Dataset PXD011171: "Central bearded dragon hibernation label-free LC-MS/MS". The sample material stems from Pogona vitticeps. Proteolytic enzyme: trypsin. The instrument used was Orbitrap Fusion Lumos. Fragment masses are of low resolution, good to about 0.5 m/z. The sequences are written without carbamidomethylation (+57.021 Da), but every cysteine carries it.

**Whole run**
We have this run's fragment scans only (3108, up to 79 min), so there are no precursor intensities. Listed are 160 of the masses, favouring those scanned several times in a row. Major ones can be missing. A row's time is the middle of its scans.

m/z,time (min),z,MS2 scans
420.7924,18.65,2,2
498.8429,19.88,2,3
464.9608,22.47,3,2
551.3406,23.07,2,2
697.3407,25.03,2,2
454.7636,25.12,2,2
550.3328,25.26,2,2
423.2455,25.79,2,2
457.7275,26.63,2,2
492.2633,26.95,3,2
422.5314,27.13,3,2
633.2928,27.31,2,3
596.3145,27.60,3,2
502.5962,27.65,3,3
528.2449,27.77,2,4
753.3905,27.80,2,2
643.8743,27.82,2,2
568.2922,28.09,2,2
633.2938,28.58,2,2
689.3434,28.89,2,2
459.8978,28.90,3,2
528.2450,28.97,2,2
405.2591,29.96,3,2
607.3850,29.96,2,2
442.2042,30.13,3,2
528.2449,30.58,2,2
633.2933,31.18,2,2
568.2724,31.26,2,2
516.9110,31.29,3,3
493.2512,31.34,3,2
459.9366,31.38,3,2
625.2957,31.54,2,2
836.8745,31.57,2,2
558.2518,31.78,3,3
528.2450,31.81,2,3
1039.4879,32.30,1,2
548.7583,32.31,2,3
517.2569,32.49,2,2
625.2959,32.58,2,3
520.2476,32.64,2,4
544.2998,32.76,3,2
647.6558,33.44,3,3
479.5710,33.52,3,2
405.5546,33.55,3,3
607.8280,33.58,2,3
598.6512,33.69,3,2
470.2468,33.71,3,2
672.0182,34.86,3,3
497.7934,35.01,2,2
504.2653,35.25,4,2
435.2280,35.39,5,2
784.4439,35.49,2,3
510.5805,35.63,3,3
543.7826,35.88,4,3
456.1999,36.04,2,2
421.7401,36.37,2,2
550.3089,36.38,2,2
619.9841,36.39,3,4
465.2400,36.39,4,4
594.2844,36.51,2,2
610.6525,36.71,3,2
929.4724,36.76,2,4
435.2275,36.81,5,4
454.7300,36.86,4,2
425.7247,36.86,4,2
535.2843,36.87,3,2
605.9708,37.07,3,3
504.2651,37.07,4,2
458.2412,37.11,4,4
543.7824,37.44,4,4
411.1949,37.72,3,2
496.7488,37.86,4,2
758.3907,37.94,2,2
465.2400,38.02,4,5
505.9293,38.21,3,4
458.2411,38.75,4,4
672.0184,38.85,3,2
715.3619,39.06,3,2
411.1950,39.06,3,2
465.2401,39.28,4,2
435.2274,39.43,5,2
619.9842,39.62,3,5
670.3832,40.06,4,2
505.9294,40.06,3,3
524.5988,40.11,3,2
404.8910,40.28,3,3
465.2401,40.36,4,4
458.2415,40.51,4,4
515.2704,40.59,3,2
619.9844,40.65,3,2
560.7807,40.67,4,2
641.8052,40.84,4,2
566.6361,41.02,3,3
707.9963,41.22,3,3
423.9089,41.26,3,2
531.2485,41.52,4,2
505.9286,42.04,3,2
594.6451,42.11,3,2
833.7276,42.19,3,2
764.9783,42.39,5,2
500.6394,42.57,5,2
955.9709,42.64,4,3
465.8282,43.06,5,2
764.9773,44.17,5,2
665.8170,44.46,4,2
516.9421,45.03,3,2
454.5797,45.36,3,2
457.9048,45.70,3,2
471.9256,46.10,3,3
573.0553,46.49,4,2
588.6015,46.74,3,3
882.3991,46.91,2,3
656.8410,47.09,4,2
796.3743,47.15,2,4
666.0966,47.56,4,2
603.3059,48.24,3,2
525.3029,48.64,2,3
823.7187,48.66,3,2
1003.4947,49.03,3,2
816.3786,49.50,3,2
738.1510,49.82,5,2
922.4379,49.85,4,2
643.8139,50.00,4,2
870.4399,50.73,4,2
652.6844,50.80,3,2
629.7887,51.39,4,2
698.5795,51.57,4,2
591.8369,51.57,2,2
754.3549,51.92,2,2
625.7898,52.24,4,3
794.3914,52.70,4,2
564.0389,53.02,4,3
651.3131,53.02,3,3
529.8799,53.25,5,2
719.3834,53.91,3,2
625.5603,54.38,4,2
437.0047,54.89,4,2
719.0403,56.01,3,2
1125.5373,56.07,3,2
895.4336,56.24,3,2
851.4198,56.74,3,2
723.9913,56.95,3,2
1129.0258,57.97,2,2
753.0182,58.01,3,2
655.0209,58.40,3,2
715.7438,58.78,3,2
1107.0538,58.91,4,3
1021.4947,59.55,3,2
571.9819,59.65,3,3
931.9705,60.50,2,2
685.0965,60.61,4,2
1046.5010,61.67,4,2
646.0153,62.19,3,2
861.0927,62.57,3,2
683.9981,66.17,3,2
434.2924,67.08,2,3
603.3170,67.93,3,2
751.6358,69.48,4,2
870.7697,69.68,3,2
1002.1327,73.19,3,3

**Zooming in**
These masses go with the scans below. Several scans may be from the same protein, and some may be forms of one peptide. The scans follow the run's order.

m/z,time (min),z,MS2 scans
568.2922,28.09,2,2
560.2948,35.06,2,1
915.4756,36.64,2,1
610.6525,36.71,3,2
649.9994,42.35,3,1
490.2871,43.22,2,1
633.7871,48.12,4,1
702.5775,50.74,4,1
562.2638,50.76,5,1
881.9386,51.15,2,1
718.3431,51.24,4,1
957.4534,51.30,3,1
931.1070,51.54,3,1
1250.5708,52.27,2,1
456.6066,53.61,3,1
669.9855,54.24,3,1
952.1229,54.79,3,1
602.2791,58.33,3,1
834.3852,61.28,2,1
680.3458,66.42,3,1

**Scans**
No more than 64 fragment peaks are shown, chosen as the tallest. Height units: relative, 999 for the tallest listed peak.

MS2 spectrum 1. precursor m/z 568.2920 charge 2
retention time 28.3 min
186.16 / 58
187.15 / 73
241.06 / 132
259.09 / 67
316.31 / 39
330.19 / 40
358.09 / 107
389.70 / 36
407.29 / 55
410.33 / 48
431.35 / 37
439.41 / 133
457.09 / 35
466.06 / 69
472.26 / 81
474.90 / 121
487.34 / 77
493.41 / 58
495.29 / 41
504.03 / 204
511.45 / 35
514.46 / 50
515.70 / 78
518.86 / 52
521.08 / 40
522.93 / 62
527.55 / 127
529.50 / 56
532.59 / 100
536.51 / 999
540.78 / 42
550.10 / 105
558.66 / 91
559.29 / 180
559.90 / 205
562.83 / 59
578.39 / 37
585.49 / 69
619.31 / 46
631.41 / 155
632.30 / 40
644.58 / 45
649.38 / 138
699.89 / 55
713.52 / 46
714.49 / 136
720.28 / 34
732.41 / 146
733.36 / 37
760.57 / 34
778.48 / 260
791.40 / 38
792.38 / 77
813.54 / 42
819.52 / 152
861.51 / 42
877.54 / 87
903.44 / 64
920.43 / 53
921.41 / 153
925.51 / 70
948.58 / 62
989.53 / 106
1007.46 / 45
Ions assigned: 431.35 -> y3 +RKK, 578.39 -> y4 +M(ox), 649.38 -> y5 +A, 778.48 -> y6 +E, 877.54 -> y7 +V, 439.41 -> y7(2+), 504.03 -> y8(2+) +E, 259.09 -> b2 +(ac)-SE, 358.09 -> b3 +V, 487.34 -> b4 +E, 861.51 -> b7 +AM(ox)R, 989.53 -> b8 +K, 760.57 -> y6-H2O, 241.06 -> b2-H2O, 330.19 -> a3, 559.29 -> precursor-H2O(2+)
Hits:
  (ac)-SEVEAM(ox)RKK (very high)

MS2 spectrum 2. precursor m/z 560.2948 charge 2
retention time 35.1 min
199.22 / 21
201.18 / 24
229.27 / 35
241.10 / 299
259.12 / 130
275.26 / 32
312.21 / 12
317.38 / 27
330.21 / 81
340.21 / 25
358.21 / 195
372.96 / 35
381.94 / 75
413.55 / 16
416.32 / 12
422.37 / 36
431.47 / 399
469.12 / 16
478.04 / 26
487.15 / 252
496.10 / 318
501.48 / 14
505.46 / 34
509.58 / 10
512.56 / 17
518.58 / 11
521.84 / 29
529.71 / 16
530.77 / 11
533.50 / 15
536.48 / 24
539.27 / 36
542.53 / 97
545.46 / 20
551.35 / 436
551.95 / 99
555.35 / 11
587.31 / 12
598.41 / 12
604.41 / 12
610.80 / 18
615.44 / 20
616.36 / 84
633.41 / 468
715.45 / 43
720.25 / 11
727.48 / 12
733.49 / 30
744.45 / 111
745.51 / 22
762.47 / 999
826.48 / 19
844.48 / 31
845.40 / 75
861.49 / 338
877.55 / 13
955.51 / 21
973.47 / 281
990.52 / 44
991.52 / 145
Relative to scan 1, the neutral mass is about 15.99 Da lighter. Shared peaks include that scan's b2, b3 and b4. Moved by the same mass: that scan's b7 to 845.40, b8 to 973.47, y5 to 633.41, y6 to 762.47, y7 to 861.49.
Ions assigned: 275.26 -> y2 +KK, 633.41 -> y5 +AMR, 317.38 -> y5(2+), 762.47 -> y6 +E, 381.94 -> y6(2+), 861.49 -> y7 +V, 990.52 -> y8 +E, 496.10 -> y8(2+), 259.12 -> b2 +(ac)-SE, 358.21 -> b3 +V, 487.15 -> b4 +E, 845.40 -> b7 +AMR, 973.47 -> b8 +K, 616.36 -> y5-NH3, 744.45 -> y6-H2O, 844.48 -> y7-NH3, 422.37 -> y7-H2O(2+), 241.10 -> b2-H2O, 340.21 -> b3-H2O, 955.51 -> b8-H2O, 330.21 -> a3, 431.47 -> y3 or y7(2+), 551.35 -> precursor-H2O(2+)
Hits:
  (ac)-SEVEAMRKK (very high)

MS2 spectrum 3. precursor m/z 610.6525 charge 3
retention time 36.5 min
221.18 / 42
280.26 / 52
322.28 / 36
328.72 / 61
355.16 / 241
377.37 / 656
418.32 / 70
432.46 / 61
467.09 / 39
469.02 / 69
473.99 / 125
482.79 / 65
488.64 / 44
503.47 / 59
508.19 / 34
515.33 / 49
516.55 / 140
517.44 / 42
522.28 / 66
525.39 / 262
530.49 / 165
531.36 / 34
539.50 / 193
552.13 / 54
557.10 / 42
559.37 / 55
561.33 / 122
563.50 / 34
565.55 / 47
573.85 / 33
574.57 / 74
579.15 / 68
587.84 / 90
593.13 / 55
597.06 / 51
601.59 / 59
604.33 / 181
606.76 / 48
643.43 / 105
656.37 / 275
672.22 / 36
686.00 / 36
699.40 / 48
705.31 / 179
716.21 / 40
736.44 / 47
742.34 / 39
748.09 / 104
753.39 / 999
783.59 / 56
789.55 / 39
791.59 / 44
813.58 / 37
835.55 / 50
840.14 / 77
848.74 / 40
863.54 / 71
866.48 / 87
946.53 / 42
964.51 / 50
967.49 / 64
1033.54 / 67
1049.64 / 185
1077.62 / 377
Ions assigned: 559.37 -> y4, 656.37 -> y5 +P, 328.72 -> y5(2+), 753.39 -> y6 +P, 377.37 -> y6(2+), 866.48 -> y7 +L, 967.49 -> y8 +T, 515.33 -> b5, 643.43 -> b6 +K, 863.54 -> b8 +GY, 432.46 -> b8(2+), 964.51 -> b9 +T, 482.79 -> b9(2+), 1077.62 -> b10 +L, 539.50 -> b10(2+), 587.84 -> b11(2+) +P, 705.31 -> b13(2+) +PH, 946.53 -> b9-H2O, 473.99 -> b9-H2O(2+), 530.49 -> b10-H2O(2+), 1049.64 -> a10
Hits:
  TGRSIKGYTLPPHCSR (very high)

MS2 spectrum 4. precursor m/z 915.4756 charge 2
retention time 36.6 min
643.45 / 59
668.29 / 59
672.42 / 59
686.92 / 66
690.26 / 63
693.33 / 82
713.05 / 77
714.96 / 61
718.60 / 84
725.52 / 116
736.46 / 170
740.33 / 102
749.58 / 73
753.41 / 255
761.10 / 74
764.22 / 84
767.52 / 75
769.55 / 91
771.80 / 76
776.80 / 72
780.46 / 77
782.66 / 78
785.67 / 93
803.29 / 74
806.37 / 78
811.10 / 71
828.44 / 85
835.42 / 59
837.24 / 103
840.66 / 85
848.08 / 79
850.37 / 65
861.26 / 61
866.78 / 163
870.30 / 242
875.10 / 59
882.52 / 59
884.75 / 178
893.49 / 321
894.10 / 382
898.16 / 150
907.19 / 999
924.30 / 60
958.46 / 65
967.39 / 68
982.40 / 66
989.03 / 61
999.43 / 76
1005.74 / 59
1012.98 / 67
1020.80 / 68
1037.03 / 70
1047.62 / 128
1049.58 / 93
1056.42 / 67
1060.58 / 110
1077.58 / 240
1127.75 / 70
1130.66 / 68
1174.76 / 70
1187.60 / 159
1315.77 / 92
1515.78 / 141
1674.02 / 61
Same neutral mass as scan 3, in a different charge state and at about the same time. Shared peaks include scan 3's b6, b10 and y6.
Ions assigned: 753.41 -> y6, 1130.66 -> y9 +YTL, 1187.60 -> y10 +G, 1315.77 -> y11 +K, 714.96 -> y12(2+) +I, 1515.78 -> y13 +S, 643.45 -> b6, 1077.58 -> b10, 1174.76 -> b11 +P, 828.44 -> b15(2+), 1060.58 -> b10-NH3, 672.42 -> a7
Hits:
  TGRSIKGYTLPPHCSR (very high)

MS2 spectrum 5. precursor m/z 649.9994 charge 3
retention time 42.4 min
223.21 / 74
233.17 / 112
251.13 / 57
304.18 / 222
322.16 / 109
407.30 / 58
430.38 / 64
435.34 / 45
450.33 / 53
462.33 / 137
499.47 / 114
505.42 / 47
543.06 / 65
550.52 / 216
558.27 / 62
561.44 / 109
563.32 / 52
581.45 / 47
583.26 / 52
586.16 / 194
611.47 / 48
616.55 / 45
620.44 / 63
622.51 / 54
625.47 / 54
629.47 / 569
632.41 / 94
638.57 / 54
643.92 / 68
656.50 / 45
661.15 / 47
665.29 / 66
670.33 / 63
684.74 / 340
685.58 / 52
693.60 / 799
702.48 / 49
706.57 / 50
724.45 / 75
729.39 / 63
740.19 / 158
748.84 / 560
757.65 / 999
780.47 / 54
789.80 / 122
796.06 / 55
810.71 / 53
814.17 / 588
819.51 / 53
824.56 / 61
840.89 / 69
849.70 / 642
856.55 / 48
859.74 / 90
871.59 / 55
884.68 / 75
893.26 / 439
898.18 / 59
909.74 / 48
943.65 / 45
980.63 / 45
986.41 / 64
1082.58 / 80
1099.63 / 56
Ions assigned: 430.38 -> y3 +VRR, 1099.63 -> y9, 550.52 -> y9(2+), 629.47 -> y11(2+) +SA, 693.60 -> y12(2+) +Q, 757.65 -> y13(2+) +Q, 814.17 -> y14(2+) +L, 849.70 -> y15(2+) +A, 893.26 -> y16(2+) +S, 251.13 -> b2 +YS, 322.16 -> b3 +A, 435.34 -> b4 +L, 563.32 -> b5 +Q, 702.48 -> b13(2+), 1082.58 -> y9-NH3, 499.47 -> y13-H2O(3+), 233.17 -> b2-H2O, 304.18 -> b3-H2O, 586.16 -> y10(2+) or b11-H2O(2+)
Hits:
  YSALQQSAPIESQDVRR (very high)

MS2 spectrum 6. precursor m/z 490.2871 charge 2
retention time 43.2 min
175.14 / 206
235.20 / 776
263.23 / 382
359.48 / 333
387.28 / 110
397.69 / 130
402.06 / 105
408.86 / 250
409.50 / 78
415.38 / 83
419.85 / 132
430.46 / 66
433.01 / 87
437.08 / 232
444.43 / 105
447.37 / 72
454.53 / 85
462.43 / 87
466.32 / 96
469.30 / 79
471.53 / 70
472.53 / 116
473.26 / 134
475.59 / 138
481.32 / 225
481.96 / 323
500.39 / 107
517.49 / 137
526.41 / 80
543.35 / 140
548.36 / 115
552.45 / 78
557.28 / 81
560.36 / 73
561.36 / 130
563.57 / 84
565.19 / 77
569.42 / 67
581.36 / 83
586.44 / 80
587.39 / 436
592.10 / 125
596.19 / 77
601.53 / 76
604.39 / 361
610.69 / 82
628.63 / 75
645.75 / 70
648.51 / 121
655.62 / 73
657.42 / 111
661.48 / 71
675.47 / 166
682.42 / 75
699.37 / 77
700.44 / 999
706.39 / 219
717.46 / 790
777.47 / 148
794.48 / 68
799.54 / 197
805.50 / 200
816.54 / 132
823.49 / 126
Ions assigned: 175.14 -> y1 +R, 430.46 -> y3 +RV, 517.49 -> y4 +S, 604.39 -> y5 +S, 717.46 -> y6 +L, 359.48 -> y6(2+), 816.54 -> y7 +V, 408.86 -> y7(2+), 263.23 -> b2 +YV, 706.39 -> b6, 805.50 -> b7 +V, 587.39 -> y5-NH3, 699.37 -> y6-H2O, 700.44 -> y6-NH3, 799.54 -> y7-NH3, 235.20 -> a2, 777.47 -> a7, 481.32 -> precursor-H2O(2+)
Hits:
  YVLSSRVR (very high)

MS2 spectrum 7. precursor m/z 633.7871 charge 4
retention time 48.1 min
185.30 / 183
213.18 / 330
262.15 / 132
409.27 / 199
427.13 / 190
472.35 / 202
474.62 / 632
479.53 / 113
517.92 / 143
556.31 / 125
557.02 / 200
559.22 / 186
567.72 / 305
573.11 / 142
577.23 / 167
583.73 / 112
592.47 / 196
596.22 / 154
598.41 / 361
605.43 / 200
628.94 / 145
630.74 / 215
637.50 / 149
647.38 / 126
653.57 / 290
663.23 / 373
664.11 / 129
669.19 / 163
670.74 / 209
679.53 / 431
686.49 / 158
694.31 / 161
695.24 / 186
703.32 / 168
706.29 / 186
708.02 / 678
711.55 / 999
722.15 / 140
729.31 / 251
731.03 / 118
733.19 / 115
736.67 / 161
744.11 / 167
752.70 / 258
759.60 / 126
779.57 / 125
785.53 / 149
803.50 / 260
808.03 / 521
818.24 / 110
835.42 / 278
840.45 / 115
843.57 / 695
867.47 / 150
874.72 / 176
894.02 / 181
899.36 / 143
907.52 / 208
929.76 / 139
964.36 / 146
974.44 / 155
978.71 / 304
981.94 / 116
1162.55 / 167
Ions assigned: 867.47 -> y7, 605.43 -> y10(2+) +LTK, 663.23 -> y11(2+) +D, 711.55 -> y12(2+) +P, 474.62 -> y12(3+), 978.71 -> y16(2+), 262.15 -> b2 +M(ox)N, 409.27 -> b3 +F, 577.23 -> b5 +PA, 706.29 -> b6 +E, 835.42 -> b7 +E, 964.36 -> b8 +E, 598.41 -> y5-H2O, 559.22 -> b5-H2O, 818.24 -> b7-NH3
Hits:
  M(ox)NFPAEEEFPDLTKHNNHM(ox)AK (very high)

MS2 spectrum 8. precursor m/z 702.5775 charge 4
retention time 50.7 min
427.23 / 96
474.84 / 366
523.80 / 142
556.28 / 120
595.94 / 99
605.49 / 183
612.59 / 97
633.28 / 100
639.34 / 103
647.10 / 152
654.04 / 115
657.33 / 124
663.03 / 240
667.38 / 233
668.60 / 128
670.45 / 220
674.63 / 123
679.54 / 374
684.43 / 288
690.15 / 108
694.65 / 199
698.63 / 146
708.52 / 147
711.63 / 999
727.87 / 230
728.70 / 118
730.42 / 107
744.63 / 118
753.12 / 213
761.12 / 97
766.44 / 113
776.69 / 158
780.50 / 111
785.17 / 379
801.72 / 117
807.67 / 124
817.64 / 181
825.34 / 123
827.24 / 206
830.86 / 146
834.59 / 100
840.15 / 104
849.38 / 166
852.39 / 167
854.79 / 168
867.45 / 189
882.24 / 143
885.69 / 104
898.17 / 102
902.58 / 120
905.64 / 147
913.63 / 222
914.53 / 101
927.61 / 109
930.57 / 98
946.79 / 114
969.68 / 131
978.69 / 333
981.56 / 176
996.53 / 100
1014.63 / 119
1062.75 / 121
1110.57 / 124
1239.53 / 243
Relative to scan 7, the neutral mass is about 275.16 Da heavier. Recurring here: scan 7's y7, y11(2+), y12(2+), y12(3+) and y16(2+). Moved by the same mass: that scan's b3 to 684.43 (b5 here), b5 to 852.39 (b7 here), b6 to 981.56 (b8 here), b7 to 1110.57 (b9 here), b8 to 1239.53 (b10 here).
Ions assigned: 730.42 -> y6, 867.45 -> y7 +H, 663.03 -> y11(2+), 711.63 -> y12(2+) +P, 474.84 -> y12(3+), 785.17 -> y13(2+) +F, 978.69 -> y16(2+) +EEE, 1062.75 -> y18(2+) +PA, 684.43 -> b5, 852.39 -> b7 +PA, 981.56 -> b8 +E, 1110.57 -> b9 +E, 1239.53 -> b10 +E, 667.38 -> b5-NH3, 849.38 -> y14(2+) or y7-H2O
Hits:
  YKMNFPAEEEFPDLTKHNNHM(ox)AK (very high)

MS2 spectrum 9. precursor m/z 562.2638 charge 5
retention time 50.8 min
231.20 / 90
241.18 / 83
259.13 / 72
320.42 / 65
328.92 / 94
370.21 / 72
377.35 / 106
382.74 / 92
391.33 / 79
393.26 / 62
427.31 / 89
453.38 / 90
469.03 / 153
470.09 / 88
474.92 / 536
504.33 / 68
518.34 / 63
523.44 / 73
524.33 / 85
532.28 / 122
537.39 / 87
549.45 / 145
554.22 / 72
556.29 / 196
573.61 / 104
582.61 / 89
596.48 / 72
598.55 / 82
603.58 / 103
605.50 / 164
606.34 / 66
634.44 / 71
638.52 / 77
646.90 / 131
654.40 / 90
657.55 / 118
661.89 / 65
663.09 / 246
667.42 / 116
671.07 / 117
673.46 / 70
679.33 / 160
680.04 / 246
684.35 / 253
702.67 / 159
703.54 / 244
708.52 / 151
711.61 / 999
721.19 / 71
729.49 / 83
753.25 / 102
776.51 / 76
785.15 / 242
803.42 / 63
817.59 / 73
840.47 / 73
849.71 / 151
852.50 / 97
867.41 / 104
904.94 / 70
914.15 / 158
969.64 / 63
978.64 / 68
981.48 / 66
Same neutral mass as scan 8, in a different charge state and at about the same time. Recurring here: scan 8's b5, b7, b8, y7, y11(2+), y12(2+), y12(3+) and y13(2+).
Ions assigned: 867.41 -> y7, 605.50 -> y10(2+) +LTK, 663.09 -> y11(2+) +D, 711.61 -> y12(2+) +P, 474.92 -> y12(3+), 785.15 -> y13(2+) +F, 849.71 -> y14(2+) +E, 914.15 -> y15(2+) +E, 537.39 -> b4, 684.35 -> b5 +F, 391.33 -> b6(2+) +P, 852.50 -> b7 +A, 981.48 -> b8 +E, 840.47 -> y14-H2O(2+), 904.94 -> y15-H2O(2+)
Hits:
  YKMNFPAEEEFPDLTKHNNHM(ox)AK (very high)

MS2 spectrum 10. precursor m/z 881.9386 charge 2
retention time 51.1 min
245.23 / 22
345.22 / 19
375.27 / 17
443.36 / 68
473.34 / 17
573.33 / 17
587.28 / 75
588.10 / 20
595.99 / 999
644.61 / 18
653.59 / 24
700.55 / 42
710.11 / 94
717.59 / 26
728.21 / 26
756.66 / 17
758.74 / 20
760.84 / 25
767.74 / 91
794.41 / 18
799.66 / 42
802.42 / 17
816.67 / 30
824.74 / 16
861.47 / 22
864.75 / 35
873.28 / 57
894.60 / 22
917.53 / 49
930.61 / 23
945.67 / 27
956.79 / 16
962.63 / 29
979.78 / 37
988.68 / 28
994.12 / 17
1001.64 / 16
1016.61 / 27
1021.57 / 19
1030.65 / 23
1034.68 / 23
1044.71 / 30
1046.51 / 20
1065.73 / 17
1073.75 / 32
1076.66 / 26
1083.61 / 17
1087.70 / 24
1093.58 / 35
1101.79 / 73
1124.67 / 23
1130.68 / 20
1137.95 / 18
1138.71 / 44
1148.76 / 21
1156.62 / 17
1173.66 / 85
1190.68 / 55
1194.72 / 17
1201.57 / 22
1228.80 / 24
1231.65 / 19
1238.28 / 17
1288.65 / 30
Relative to scan 6, the neutral mass is about 783.30 Da heavier. Shared peaks include that scan's y6 and y7. Shifted by that mass: that scan's b2 to 1046.51 (b10 here).
Ions assigned: 717.59 -> y6, 816.67 -> y7 +V, 979.78 -> y8 +Y, 1093.58 -> y9 +N, 1190.68 -> y10 +P, 595.99 -> y10(2+), 653.59 -> y11(2+) +D, 710.11 -> y12(2+) +L, 767.74 -> y13(2+) +D, 1046.51 -> b10, 700.55 -> y6-NH3, 799.66 -> y7-NH3, 962.63 -> y8-NH3, 1076.66 -> y9-NH3, 1173.66 -> y10-NH3, 1288.65 -> y11-NH3
Hits:
  GGDDLDPNYVLSSRVR (very high)

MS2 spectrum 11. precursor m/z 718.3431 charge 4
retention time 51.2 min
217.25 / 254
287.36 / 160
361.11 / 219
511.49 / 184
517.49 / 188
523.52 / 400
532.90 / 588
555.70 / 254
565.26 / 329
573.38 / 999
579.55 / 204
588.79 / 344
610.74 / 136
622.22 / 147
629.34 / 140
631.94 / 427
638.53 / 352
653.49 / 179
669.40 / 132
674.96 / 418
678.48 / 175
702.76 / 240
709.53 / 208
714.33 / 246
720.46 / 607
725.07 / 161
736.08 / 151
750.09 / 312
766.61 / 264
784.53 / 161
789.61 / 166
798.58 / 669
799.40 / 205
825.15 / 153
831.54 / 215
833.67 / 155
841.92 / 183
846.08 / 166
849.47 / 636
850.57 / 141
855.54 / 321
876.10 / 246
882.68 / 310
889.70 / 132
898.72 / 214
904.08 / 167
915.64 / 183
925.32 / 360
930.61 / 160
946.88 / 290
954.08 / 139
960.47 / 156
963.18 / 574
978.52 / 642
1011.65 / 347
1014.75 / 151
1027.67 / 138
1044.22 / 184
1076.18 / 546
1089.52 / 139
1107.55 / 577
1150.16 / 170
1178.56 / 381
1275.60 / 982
Ions assigned: 573.38 -> y5, 287.36 -> y5(2+), 720.46 -> y6 +F, 849.47 -> y7 +E, 978.52 -> y8 +E, 1107.55 -> y9 +E, 1178.56 -> y10 +A, 1275.60 -> y11 +P, 638.53 -> y11(2+), 925.32 -> y23(3+), 725.07 -> b12(2+), 798.58 -> b13(2+) +F, 532.90 -> b13(3+), 565.26 -> b14(3+) +P, 882.68 -> b15(2+) +A, 588.79 -> b15(3+), 946.88 -> b16(2+) +E, 631.94 -> b16(3+), 1011.65 -> b17(2+) +E, 674.96 -> b17(3+), 1076.18 -> b18(2+) +E, 960.47 -> y8-H2O, 1089.52 -> y9-H2O, 789.61 -> b13-H2O(2+), 217.25 -> a2, 850.57 -> y7 iso1
Hits:
  PFGNTHNKYKM(ox)NFPAEEEFPDLTK (very high)

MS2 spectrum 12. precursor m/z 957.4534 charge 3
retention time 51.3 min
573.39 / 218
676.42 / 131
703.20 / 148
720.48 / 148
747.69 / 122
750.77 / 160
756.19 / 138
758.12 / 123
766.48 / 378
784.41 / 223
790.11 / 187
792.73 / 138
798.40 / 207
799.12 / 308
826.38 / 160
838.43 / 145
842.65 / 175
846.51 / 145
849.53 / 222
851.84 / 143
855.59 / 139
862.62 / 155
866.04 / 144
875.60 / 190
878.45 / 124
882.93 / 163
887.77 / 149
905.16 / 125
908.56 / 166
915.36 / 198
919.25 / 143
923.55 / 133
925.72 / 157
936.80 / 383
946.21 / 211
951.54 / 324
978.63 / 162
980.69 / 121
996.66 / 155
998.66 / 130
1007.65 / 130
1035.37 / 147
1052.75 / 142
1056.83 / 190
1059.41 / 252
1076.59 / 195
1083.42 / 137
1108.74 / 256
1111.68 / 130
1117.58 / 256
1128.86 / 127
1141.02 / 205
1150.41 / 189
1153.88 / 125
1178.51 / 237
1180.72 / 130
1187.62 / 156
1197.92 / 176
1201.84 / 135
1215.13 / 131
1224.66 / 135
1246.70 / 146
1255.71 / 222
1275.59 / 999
The same neutral mass as scan 11, at another charge and at about the same time. The peaks in common include scan 11's b13(2+), y5, y6, y7, y8, y10 and y11.
Ions assigned: 573.39 -> y5, 720.48 -> y6 +F, 849.53 -> y7 +E, 978.63 -> y8 +E, 1178.51 -> y10 +AE, 1275.59 -> y11 +P, 842.65 -> y14(2+) +M(ox)NF, 1059.41 -> b9, 1187.62 -> b10 +K, 798.40 -> b13(2+) +M(ox)NF, 1255.71 -> b21(2+), 878.45 -> b8-H2O, 951.54 -> precursor-H2O(3+)
Hits:
  PFGNTHNKYKM(ox)NFPAEEEFPDLTK (high)

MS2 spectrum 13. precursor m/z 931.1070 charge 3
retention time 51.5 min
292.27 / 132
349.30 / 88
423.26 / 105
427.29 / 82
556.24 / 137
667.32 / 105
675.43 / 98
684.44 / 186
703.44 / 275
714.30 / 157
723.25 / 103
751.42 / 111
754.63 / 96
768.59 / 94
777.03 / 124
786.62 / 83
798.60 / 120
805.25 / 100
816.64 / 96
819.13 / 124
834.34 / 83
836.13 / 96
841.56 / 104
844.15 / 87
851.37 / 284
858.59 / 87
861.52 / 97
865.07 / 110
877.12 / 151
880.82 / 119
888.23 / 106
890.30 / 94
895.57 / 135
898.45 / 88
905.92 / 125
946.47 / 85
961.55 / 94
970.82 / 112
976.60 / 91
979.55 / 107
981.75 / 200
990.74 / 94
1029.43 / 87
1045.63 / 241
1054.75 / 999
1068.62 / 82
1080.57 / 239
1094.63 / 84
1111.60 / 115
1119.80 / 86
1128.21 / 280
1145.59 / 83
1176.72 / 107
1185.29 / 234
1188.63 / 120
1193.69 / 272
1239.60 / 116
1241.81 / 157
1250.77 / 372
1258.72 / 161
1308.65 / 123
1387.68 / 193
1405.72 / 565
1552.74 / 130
Compared with scan 8, this peptide measures about 15.98 Da lighter. The peaks in common include scan 8's b5 and b10. Shifted by that mass, divided by the ion's charge: scan 8's y6 to 714.30, y7 to 851.37, y13(2+) to 777.03, y18(2+) to 1054.75.
Ions assigned: 349.30 -> y3 +MAK, 714.30 -> y6 +NNH, 851.37 -> y7 +H, 979.55 -> y8 +K, 1080.57 -> y9 +T, 1193.69 -> y10 +L, 1308.65 -> y11 +D, 1405.72 -> y12 +P, 1552.74 -> y13 +F, 777.03 -> y13(2+), 841.56 -> y14(2+) +E, 905.92 -> y15(2+) +E, 1054.75 -> y18(2+) +PAE, 1128.21 -> y19(2+) +F, 1185.29 -> y20(2+) +N, 1250.77 -> y21(2+) +M, 292.27 -> b2 +YK, 423.26 -> b3 +M, 684.44 -> b5 +NF, 1239.60 -> b10, 1387.68 -> y12-H2O, 1045.63 -> y18-H2O(2+), 667.32 -> b5-NH3, 703.44 -> y12(2+) or y18(3+), 961.55 -> y8-H2O or y16-H2O(2+), 970.82 -> y16(2+) or b16(2+)
Hits:
  YKMNFPAEEEFPDLTKHNNHMAK (very high)

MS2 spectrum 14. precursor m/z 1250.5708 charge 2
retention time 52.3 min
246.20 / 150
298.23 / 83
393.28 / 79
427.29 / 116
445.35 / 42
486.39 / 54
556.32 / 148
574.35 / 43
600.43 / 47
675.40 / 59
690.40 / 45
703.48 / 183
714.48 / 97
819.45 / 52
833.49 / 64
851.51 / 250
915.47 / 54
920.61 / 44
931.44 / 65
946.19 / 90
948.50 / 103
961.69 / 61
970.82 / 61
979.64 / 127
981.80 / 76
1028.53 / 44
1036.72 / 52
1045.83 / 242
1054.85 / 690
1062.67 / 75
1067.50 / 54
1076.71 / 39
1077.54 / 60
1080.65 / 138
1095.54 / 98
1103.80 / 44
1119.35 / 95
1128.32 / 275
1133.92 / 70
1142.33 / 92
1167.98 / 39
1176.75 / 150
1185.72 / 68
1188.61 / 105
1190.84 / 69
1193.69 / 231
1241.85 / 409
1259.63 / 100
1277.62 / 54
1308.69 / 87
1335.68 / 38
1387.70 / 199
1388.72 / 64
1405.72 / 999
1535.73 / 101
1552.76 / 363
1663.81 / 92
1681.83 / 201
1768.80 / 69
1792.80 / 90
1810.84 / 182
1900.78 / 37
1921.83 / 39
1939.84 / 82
Against scan 13, the neutral mass is about 291.17 Da lighter. Shared peaks include scan 13's y8, y9, y10, y11, y12, y13, y18(2+) and y19(2+). Shifted by that mass: that scan's b5 to 393.28 (b3 here), b10 to 948.50 (b8 here).
Ions assigned: 486.39 -> y4, 600.43 -> y5 +N, 714.48 -> y6 +N, 851.51 -> y7 +H, 979.64 -> y8 +K, 1080.65 -> y9 +T, 1193.69 -> y10 +L, 1308.69 -> y11 +D, 1405.72 -> y12 +P, 703.48 -> y12(2+), 1552.76 -> y13 +F, 1681.83 -> y14 +E, 1810.84 -> y15 +E, 1939.84 -> y16 +E, 970.82 -> y16(2+), 1054.85 -> y18(2+) +PA, 1128.32 -> y19(2+) +F, 246.20 -> b2 +MN, 393.28 -> b3 +F, 690.40 -> b6 +PAE, 819.45 -> b7 +E, 948.50 -> b8 +E, 1095.54 -> b9 +F, 1076.71 -> b18(2+), 1142.33 -> b19(2+) +M, 833.49 -> y7-H2O, 1062.67 -> y9-H2O, 1387.70 -> y12-H2O, 1663.81 -> y14-H2O, 1921.83 -> y16-H2O, 1045.83 -> y18-H2O(2+), 1119.35 -> y19-H2O(2+), 931.44 -> b8-NH3, 1077.54 -> b9-H2O, 1768.80 -> b15-H2O, 920.61 -> a8, 1067.50 -> a9, 1241.85 -> precursor-H2O(2+)
Hits:
  MNFPAEEEFPDLTKHNNHMAK (very high)

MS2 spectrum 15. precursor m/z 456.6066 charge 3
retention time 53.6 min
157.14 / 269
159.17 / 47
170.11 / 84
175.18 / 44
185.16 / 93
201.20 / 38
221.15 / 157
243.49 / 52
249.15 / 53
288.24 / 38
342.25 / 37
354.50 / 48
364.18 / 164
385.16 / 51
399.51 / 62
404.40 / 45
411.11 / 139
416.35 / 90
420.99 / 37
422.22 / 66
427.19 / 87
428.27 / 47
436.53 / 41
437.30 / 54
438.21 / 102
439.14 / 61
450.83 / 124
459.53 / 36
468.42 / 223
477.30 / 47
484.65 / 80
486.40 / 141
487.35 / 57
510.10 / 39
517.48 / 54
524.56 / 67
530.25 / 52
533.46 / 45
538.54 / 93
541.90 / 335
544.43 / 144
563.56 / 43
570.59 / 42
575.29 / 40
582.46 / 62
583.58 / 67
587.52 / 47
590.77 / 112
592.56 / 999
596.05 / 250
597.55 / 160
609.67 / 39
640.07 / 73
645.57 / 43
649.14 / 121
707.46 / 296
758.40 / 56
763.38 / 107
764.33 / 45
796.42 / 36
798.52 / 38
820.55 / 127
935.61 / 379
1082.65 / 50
Ions assigned: 175.18 -> y1 +R, 288.24 -> y2 +L, 416.35 -> y3 +K, 544.43 -> y4 +K, 707.46 -> y5 +Y, 354.50 -> y5(2+), 820.55 -> y6 +I, 411.11 -> y6(2+), 935.61 -> y7 +D, 468.42 -> y7(2+), 1082.65 -> y8 +F, 541.90 -> y8(2+), 592.56 -> y9(2+) +T, 649.14 -> y10(2+) +L, 185.16 -> b2 +AL, 597.55 -> b10(2+), 530.25 -> b5-H2O, 157.14 -> a2 or y1-H2O, 450.83 -> precursor-H2O(3+)
Hits:
  ALTFDIYKKLR (very high)

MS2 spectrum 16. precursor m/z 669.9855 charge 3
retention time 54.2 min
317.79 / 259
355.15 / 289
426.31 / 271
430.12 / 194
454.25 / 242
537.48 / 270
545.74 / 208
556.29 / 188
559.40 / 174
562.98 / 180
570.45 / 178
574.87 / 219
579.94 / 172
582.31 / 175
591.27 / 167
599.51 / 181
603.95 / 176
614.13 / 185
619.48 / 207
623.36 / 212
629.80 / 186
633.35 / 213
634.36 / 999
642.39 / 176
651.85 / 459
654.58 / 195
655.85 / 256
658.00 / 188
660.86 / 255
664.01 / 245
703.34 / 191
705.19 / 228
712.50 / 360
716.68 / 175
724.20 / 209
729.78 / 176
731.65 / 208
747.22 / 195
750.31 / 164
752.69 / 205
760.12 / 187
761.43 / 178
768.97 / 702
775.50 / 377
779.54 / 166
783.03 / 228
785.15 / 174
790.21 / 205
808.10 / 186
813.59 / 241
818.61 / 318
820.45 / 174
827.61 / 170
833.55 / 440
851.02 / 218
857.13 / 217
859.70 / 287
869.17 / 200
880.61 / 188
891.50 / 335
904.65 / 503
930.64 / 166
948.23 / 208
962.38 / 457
Ions assigned: 634.36 -> y5, 705.19 -> y6 +A, 833.55 -> y8 +GA, 962.38 -> y9 +E, 545.74 -> y10(2+) +K, 619.48 -> y11(2+) +F, 712.50 -> y13(2+) +DA, 768.97 -> y14(2+) +L, 818.61 -> y15(2+) +V, 904.65 -> y17(2+) +GD, 355.15 -> b4-H2O, 454.25 -> b5-H2O
Hits:
  EAGDVLDAFKEGAAPTCTR (very high)

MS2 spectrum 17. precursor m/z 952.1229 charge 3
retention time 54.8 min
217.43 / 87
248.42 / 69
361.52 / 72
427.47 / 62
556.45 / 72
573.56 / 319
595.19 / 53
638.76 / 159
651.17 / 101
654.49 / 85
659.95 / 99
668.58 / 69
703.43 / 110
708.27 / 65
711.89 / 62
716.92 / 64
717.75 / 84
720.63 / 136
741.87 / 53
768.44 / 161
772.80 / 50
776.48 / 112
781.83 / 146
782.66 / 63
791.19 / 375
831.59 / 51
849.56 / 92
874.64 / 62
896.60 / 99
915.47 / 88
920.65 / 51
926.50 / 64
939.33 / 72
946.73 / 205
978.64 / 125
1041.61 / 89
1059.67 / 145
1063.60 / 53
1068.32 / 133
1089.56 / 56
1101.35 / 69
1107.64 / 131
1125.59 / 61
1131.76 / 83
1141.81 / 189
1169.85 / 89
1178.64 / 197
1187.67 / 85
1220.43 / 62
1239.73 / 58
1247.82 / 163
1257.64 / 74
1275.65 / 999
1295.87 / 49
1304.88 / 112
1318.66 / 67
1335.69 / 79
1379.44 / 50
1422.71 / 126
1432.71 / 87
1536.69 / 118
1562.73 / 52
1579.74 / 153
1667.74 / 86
Relative to scan 12, this peptide measures about 15.99 Da lighter. The peaks in common include that scan's b9, b10, y5, y6, y7, y8, y10 and y11. Shifted by that mass, divided by the ion's charge: scan 12's b21(2+) to 1247.82.
Ions assigned: 248.42 -> y2 +TK, 361.52 -> y3 +L, 573.56 -> y5 +PD, 720.63 -> y6 +F, 849.56 -> y7 +E, 978.64 -> y8 +E, 1107.64 -> y9 +E, 1178.64 -> y10 +A, 1275.65 -> y11 +P, 638.76 -> y11(2+), 1422.71 -> y12 +F, 711.89 -> y12(2+), 1536.69 -> y13 +N, 1667.74 -> y14 +M, 1101.35 -> y18(2+), 1169.85 -> y19(2+) +H, 1220.43 -> y20(2+) +T, 1379.44 -> y23(2+) +FGN, 654.49 -> b6, 768.44 -> b7 +N, 896.60 -> b8 +K, 1059.67 -> b9 +Y, 1187.67 -> b10 +K, 1318.66 -> b11 +M, 659.95 -> b11(2+), 1432.71 -> b12 +N, 716.92 -> b12(2+), 1579.74 -> b13 +F, 874.64 -> b15(2+) +PA, 939.33 -> b16(2+) +E, 1068.32 -> b18(2+) +EE, 1141.81 -> b19(2+) +F, 1247.82 -> b21(2+) +PD, 556.45 -> y5-NH3, 831.59 -> y7-H2O, 1089.56 -> y9-H2O, 1257.64 -> y11-H2O, 1041.61 -> b9-H2O, 1562.73 -> b13-NH3, 217.43 -> a2, 781.83 -> b13-H2O(2+) or b13-NH3(2+)
Hits:
  PFGNTHNKYKMNFPAEEEFPDLTK (very high)

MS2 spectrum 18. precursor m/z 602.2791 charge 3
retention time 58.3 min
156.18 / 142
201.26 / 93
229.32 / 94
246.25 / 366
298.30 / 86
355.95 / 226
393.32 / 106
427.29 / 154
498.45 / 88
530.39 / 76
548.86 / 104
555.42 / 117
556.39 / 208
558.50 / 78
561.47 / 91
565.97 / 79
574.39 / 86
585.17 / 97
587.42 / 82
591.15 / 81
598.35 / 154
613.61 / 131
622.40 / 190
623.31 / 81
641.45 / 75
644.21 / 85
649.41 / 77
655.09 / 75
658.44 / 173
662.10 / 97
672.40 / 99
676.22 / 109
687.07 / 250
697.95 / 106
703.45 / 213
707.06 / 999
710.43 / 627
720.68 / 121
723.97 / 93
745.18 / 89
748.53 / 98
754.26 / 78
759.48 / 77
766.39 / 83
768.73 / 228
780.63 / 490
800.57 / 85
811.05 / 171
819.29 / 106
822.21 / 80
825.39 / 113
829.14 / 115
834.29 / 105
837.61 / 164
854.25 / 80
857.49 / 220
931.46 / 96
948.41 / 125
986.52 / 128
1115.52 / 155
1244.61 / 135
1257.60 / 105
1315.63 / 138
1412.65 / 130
Compared with scan 14, the neutral mass is about 695.31 Da lighter. Recurring here: scan 14's b2, b3, b7 and b8. Shifted by that mass, divided by the ion's charge: that scan's y7 to 156.18 (y1 here), y10 to 498.45 (y4 here), y12 to 710.43 (y6 here), y12(2+) to 355.95 (y6(2+) here), y13 to 857.49 (y7 here).
Ions assigned: 156.18 -> y1 +H, 498.45 -> y4 +LTK, 710.43 -> y6 +PD, 355.95 -> y6(2+), 857.49 -> y7 +F, 986.52 -> y8 +E, 1115.52 -> y9 +E, 558.50 -> y9(2+), 1244.61 -> y10 +E, 1315.63 -> y11 +A, 658.44 -> y11(2+), 1412.65 -> y12 +P, 707.06 -> y12(2+), 780.63 -> y13(2+) +F, 837.61 -> y14(2+) +N, 246.25 -> b2 +MN, 393.32 -> b3 +F, 819.29 -> b7, 948.41 -> b8 +E, 825.39 -> b14(2+), 649.41 -> y11-H2O(2+), 697.95 -> y12-H2O(2+), 672.40 -> b6-H2O
Hits:
  MNFPAEEEFPDLTKH (very high)

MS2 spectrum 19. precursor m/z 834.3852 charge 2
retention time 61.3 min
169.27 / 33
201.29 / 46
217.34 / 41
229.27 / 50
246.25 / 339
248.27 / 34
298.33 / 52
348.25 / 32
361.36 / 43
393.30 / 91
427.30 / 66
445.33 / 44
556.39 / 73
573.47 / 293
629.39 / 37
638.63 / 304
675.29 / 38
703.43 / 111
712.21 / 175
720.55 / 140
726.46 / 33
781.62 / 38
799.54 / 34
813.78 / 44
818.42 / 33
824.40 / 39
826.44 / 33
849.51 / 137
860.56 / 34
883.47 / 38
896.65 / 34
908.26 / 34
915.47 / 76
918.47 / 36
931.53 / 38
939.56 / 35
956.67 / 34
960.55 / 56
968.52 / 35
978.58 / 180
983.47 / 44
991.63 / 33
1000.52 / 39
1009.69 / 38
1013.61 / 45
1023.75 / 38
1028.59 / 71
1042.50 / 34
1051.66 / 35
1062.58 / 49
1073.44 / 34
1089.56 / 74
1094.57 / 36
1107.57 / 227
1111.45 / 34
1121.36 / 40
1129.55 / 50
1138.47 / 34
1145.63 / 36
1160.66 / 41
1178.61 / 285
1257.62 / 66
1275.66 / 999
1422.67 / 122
Relative to scan 18, the neutral mass is about 137.06 Da lighter. Shared peaks include that scan's b2 and b3. Shifted by that mass: scan 18's y4 to 361.36 (y3 here), y6 to 573.47 (y5 here), y7 to 720.55 (y6 here), y8 to 849.51 (y7 here), y9 to 978.58 (y8 here).
Ions assigned: 248.27 -> y2 +TK, 361.36 -> y3 +L, 573.47 -> y5 +PD, 720.55 -> y6 +F, 849.51 -> y7 +E, 978.58 -> y8 +E, 1107.57 -> y9 +E, 1178.61 -> y10 +A, 1275.66 -> y11 +P, 638.63 -> y11(2+), 1422.67 -> y12 +F, 712.21 -> y12(2+), 246.25 -> b2 +MN, 393.30 -> b3 +F, 556.39 -> y5-NH3, 703.43 -> y6-NH3, 960.55 -> y8-H2O, 1089.56 -> y9-H2O, 1160.66 -> y10-H2O, 1257.62 -> y11-H2O, 229.27 -> b2-NH3, 931.53 -> b8-NH3
Hits:
  MNFPAEEEFPDLTK (very high)

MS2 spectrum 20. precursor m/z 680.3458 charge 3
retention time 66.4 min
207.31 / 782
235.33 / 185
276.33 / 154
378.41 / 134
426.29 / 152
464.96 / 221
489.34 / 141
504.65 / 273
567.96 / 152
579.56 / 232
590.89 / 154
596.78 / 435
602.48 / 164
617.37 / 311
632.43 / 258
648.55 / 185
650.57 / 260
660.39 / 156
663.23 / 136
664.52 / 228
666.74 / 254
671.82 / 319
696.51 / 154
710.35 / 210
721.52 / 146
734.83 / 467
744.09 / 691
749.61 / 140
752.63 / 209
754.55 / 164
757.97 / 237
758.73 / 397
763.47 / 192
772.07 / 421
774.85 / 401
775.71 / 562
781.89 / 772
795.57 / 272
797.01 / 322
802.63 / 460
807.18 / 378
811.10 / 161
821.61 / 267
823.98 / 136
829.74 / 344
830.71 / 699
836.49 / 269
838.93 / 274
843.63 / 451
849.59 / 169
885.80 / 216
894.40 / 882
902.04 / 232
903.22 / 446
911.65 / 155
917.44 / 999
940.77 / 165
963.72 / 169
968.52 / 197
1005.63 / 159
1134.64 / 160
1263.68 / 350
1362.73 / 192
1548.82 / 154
Ions assigned: 650.57 -> y5, 763.47 -> y6 +L, 1005.63 -> y8 +NK, 1134.64 -> y9 +E, 567.96 -> y9(2+), 1263.68 -> y10 +E, 1362.73 -> y11 +V, 1548.82 -> y12 +W, 774.85 -> y12(2+), 838.93 -> y13(2+) +Q, 903.22 -> y14(2+) +Q, 602.48 -> y14(3+), 235.33 -> b2 +SF, 660.39 -> b5-NH3, 823.98 -> b13-H2O(2+), 207.31 -> a2, 632.43 -> y10(2+) or y5-H2O
Hits:
  SFQQWVEENKLKFQDL (very high)

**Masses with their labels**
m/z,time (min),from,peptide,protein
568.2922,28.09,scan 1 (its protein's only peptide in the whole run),(ac)-SEVEAM(ox)RKK,COX6B1 (rests on one peptide)
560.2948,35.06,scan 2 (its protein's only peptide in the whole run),(ac)-SEVEAMRKK,COX6B1 (rests on one peptide)
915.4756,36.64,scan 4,TGRSIKGYTLPPHCSR,CKM
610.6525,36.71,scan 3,TGRSIKGYTLPPHCSR,CKM
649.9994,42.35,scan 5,YSALQQSAPIESQDVRR,EIF4G1
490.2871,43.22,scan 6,YVLSSRVR,CKM
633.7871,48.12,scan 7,M(ox)NFPAEEEFPDLTKHNNHM(ox)AK,CKM
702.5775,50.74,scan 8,YKMNFPAEEEFPDLTKHNNHM(ox)AK,CKM
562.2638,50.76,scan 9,YKMNFPAEEEFPDLTKHNNHM(ox)AK,CKM
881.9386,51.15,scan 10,GGDDLDPNYVLSSRVR,CKM
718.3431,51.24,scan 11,PFGNTHNKYKM(ox)NFPAEEEFPDLTK,CKM
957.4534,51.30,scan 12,PFGNTHNKYKM(ox)NFPAEEEFPDLTK,CKM
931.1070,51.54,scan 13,YKMNFPAEEEFPDLTKHNNHMAK,CKM
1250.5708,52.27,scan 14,MNFPAEEEFPDLTKHNNHMAK,CKM
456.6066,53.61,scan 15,ALTFDIYKKLR,CKM
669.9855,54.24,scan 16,EAGDVLDAFKEGAAPTCTR,EIF4G1
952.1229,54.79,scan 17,PFGNTHNKYKMNFPAEEEFPDLTK,CKM
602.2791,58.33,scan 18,MNFPAEEEFPDLTKH,CKM
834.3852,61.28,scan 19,MNFPAEEEFPDLTK,CKM
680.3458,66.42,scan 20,SFQQWVEENKLKFQDL,NmrA-like family domain-containing protein 1 (A0ABM5FIF1)

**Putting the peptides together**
- Scans 3, 4, 6, 7, 8, 9, 10, 11, 12, 13, 14, 15, 17, 18 and 19: 9 peptides of Creatine kinase M-type (CKM, A0A6J0T6F6). These scans cover residues 2-43 and 117-148 of its 381 residues.
- Scans 5 and 16: 2 peptides of Eukaryotic translation initiation factor 4 gamma 1 isoform X1 (EIF4G1, A0ABM5G413). These scans cover residues 560-578 and 1158-1174 of its 1644 residues.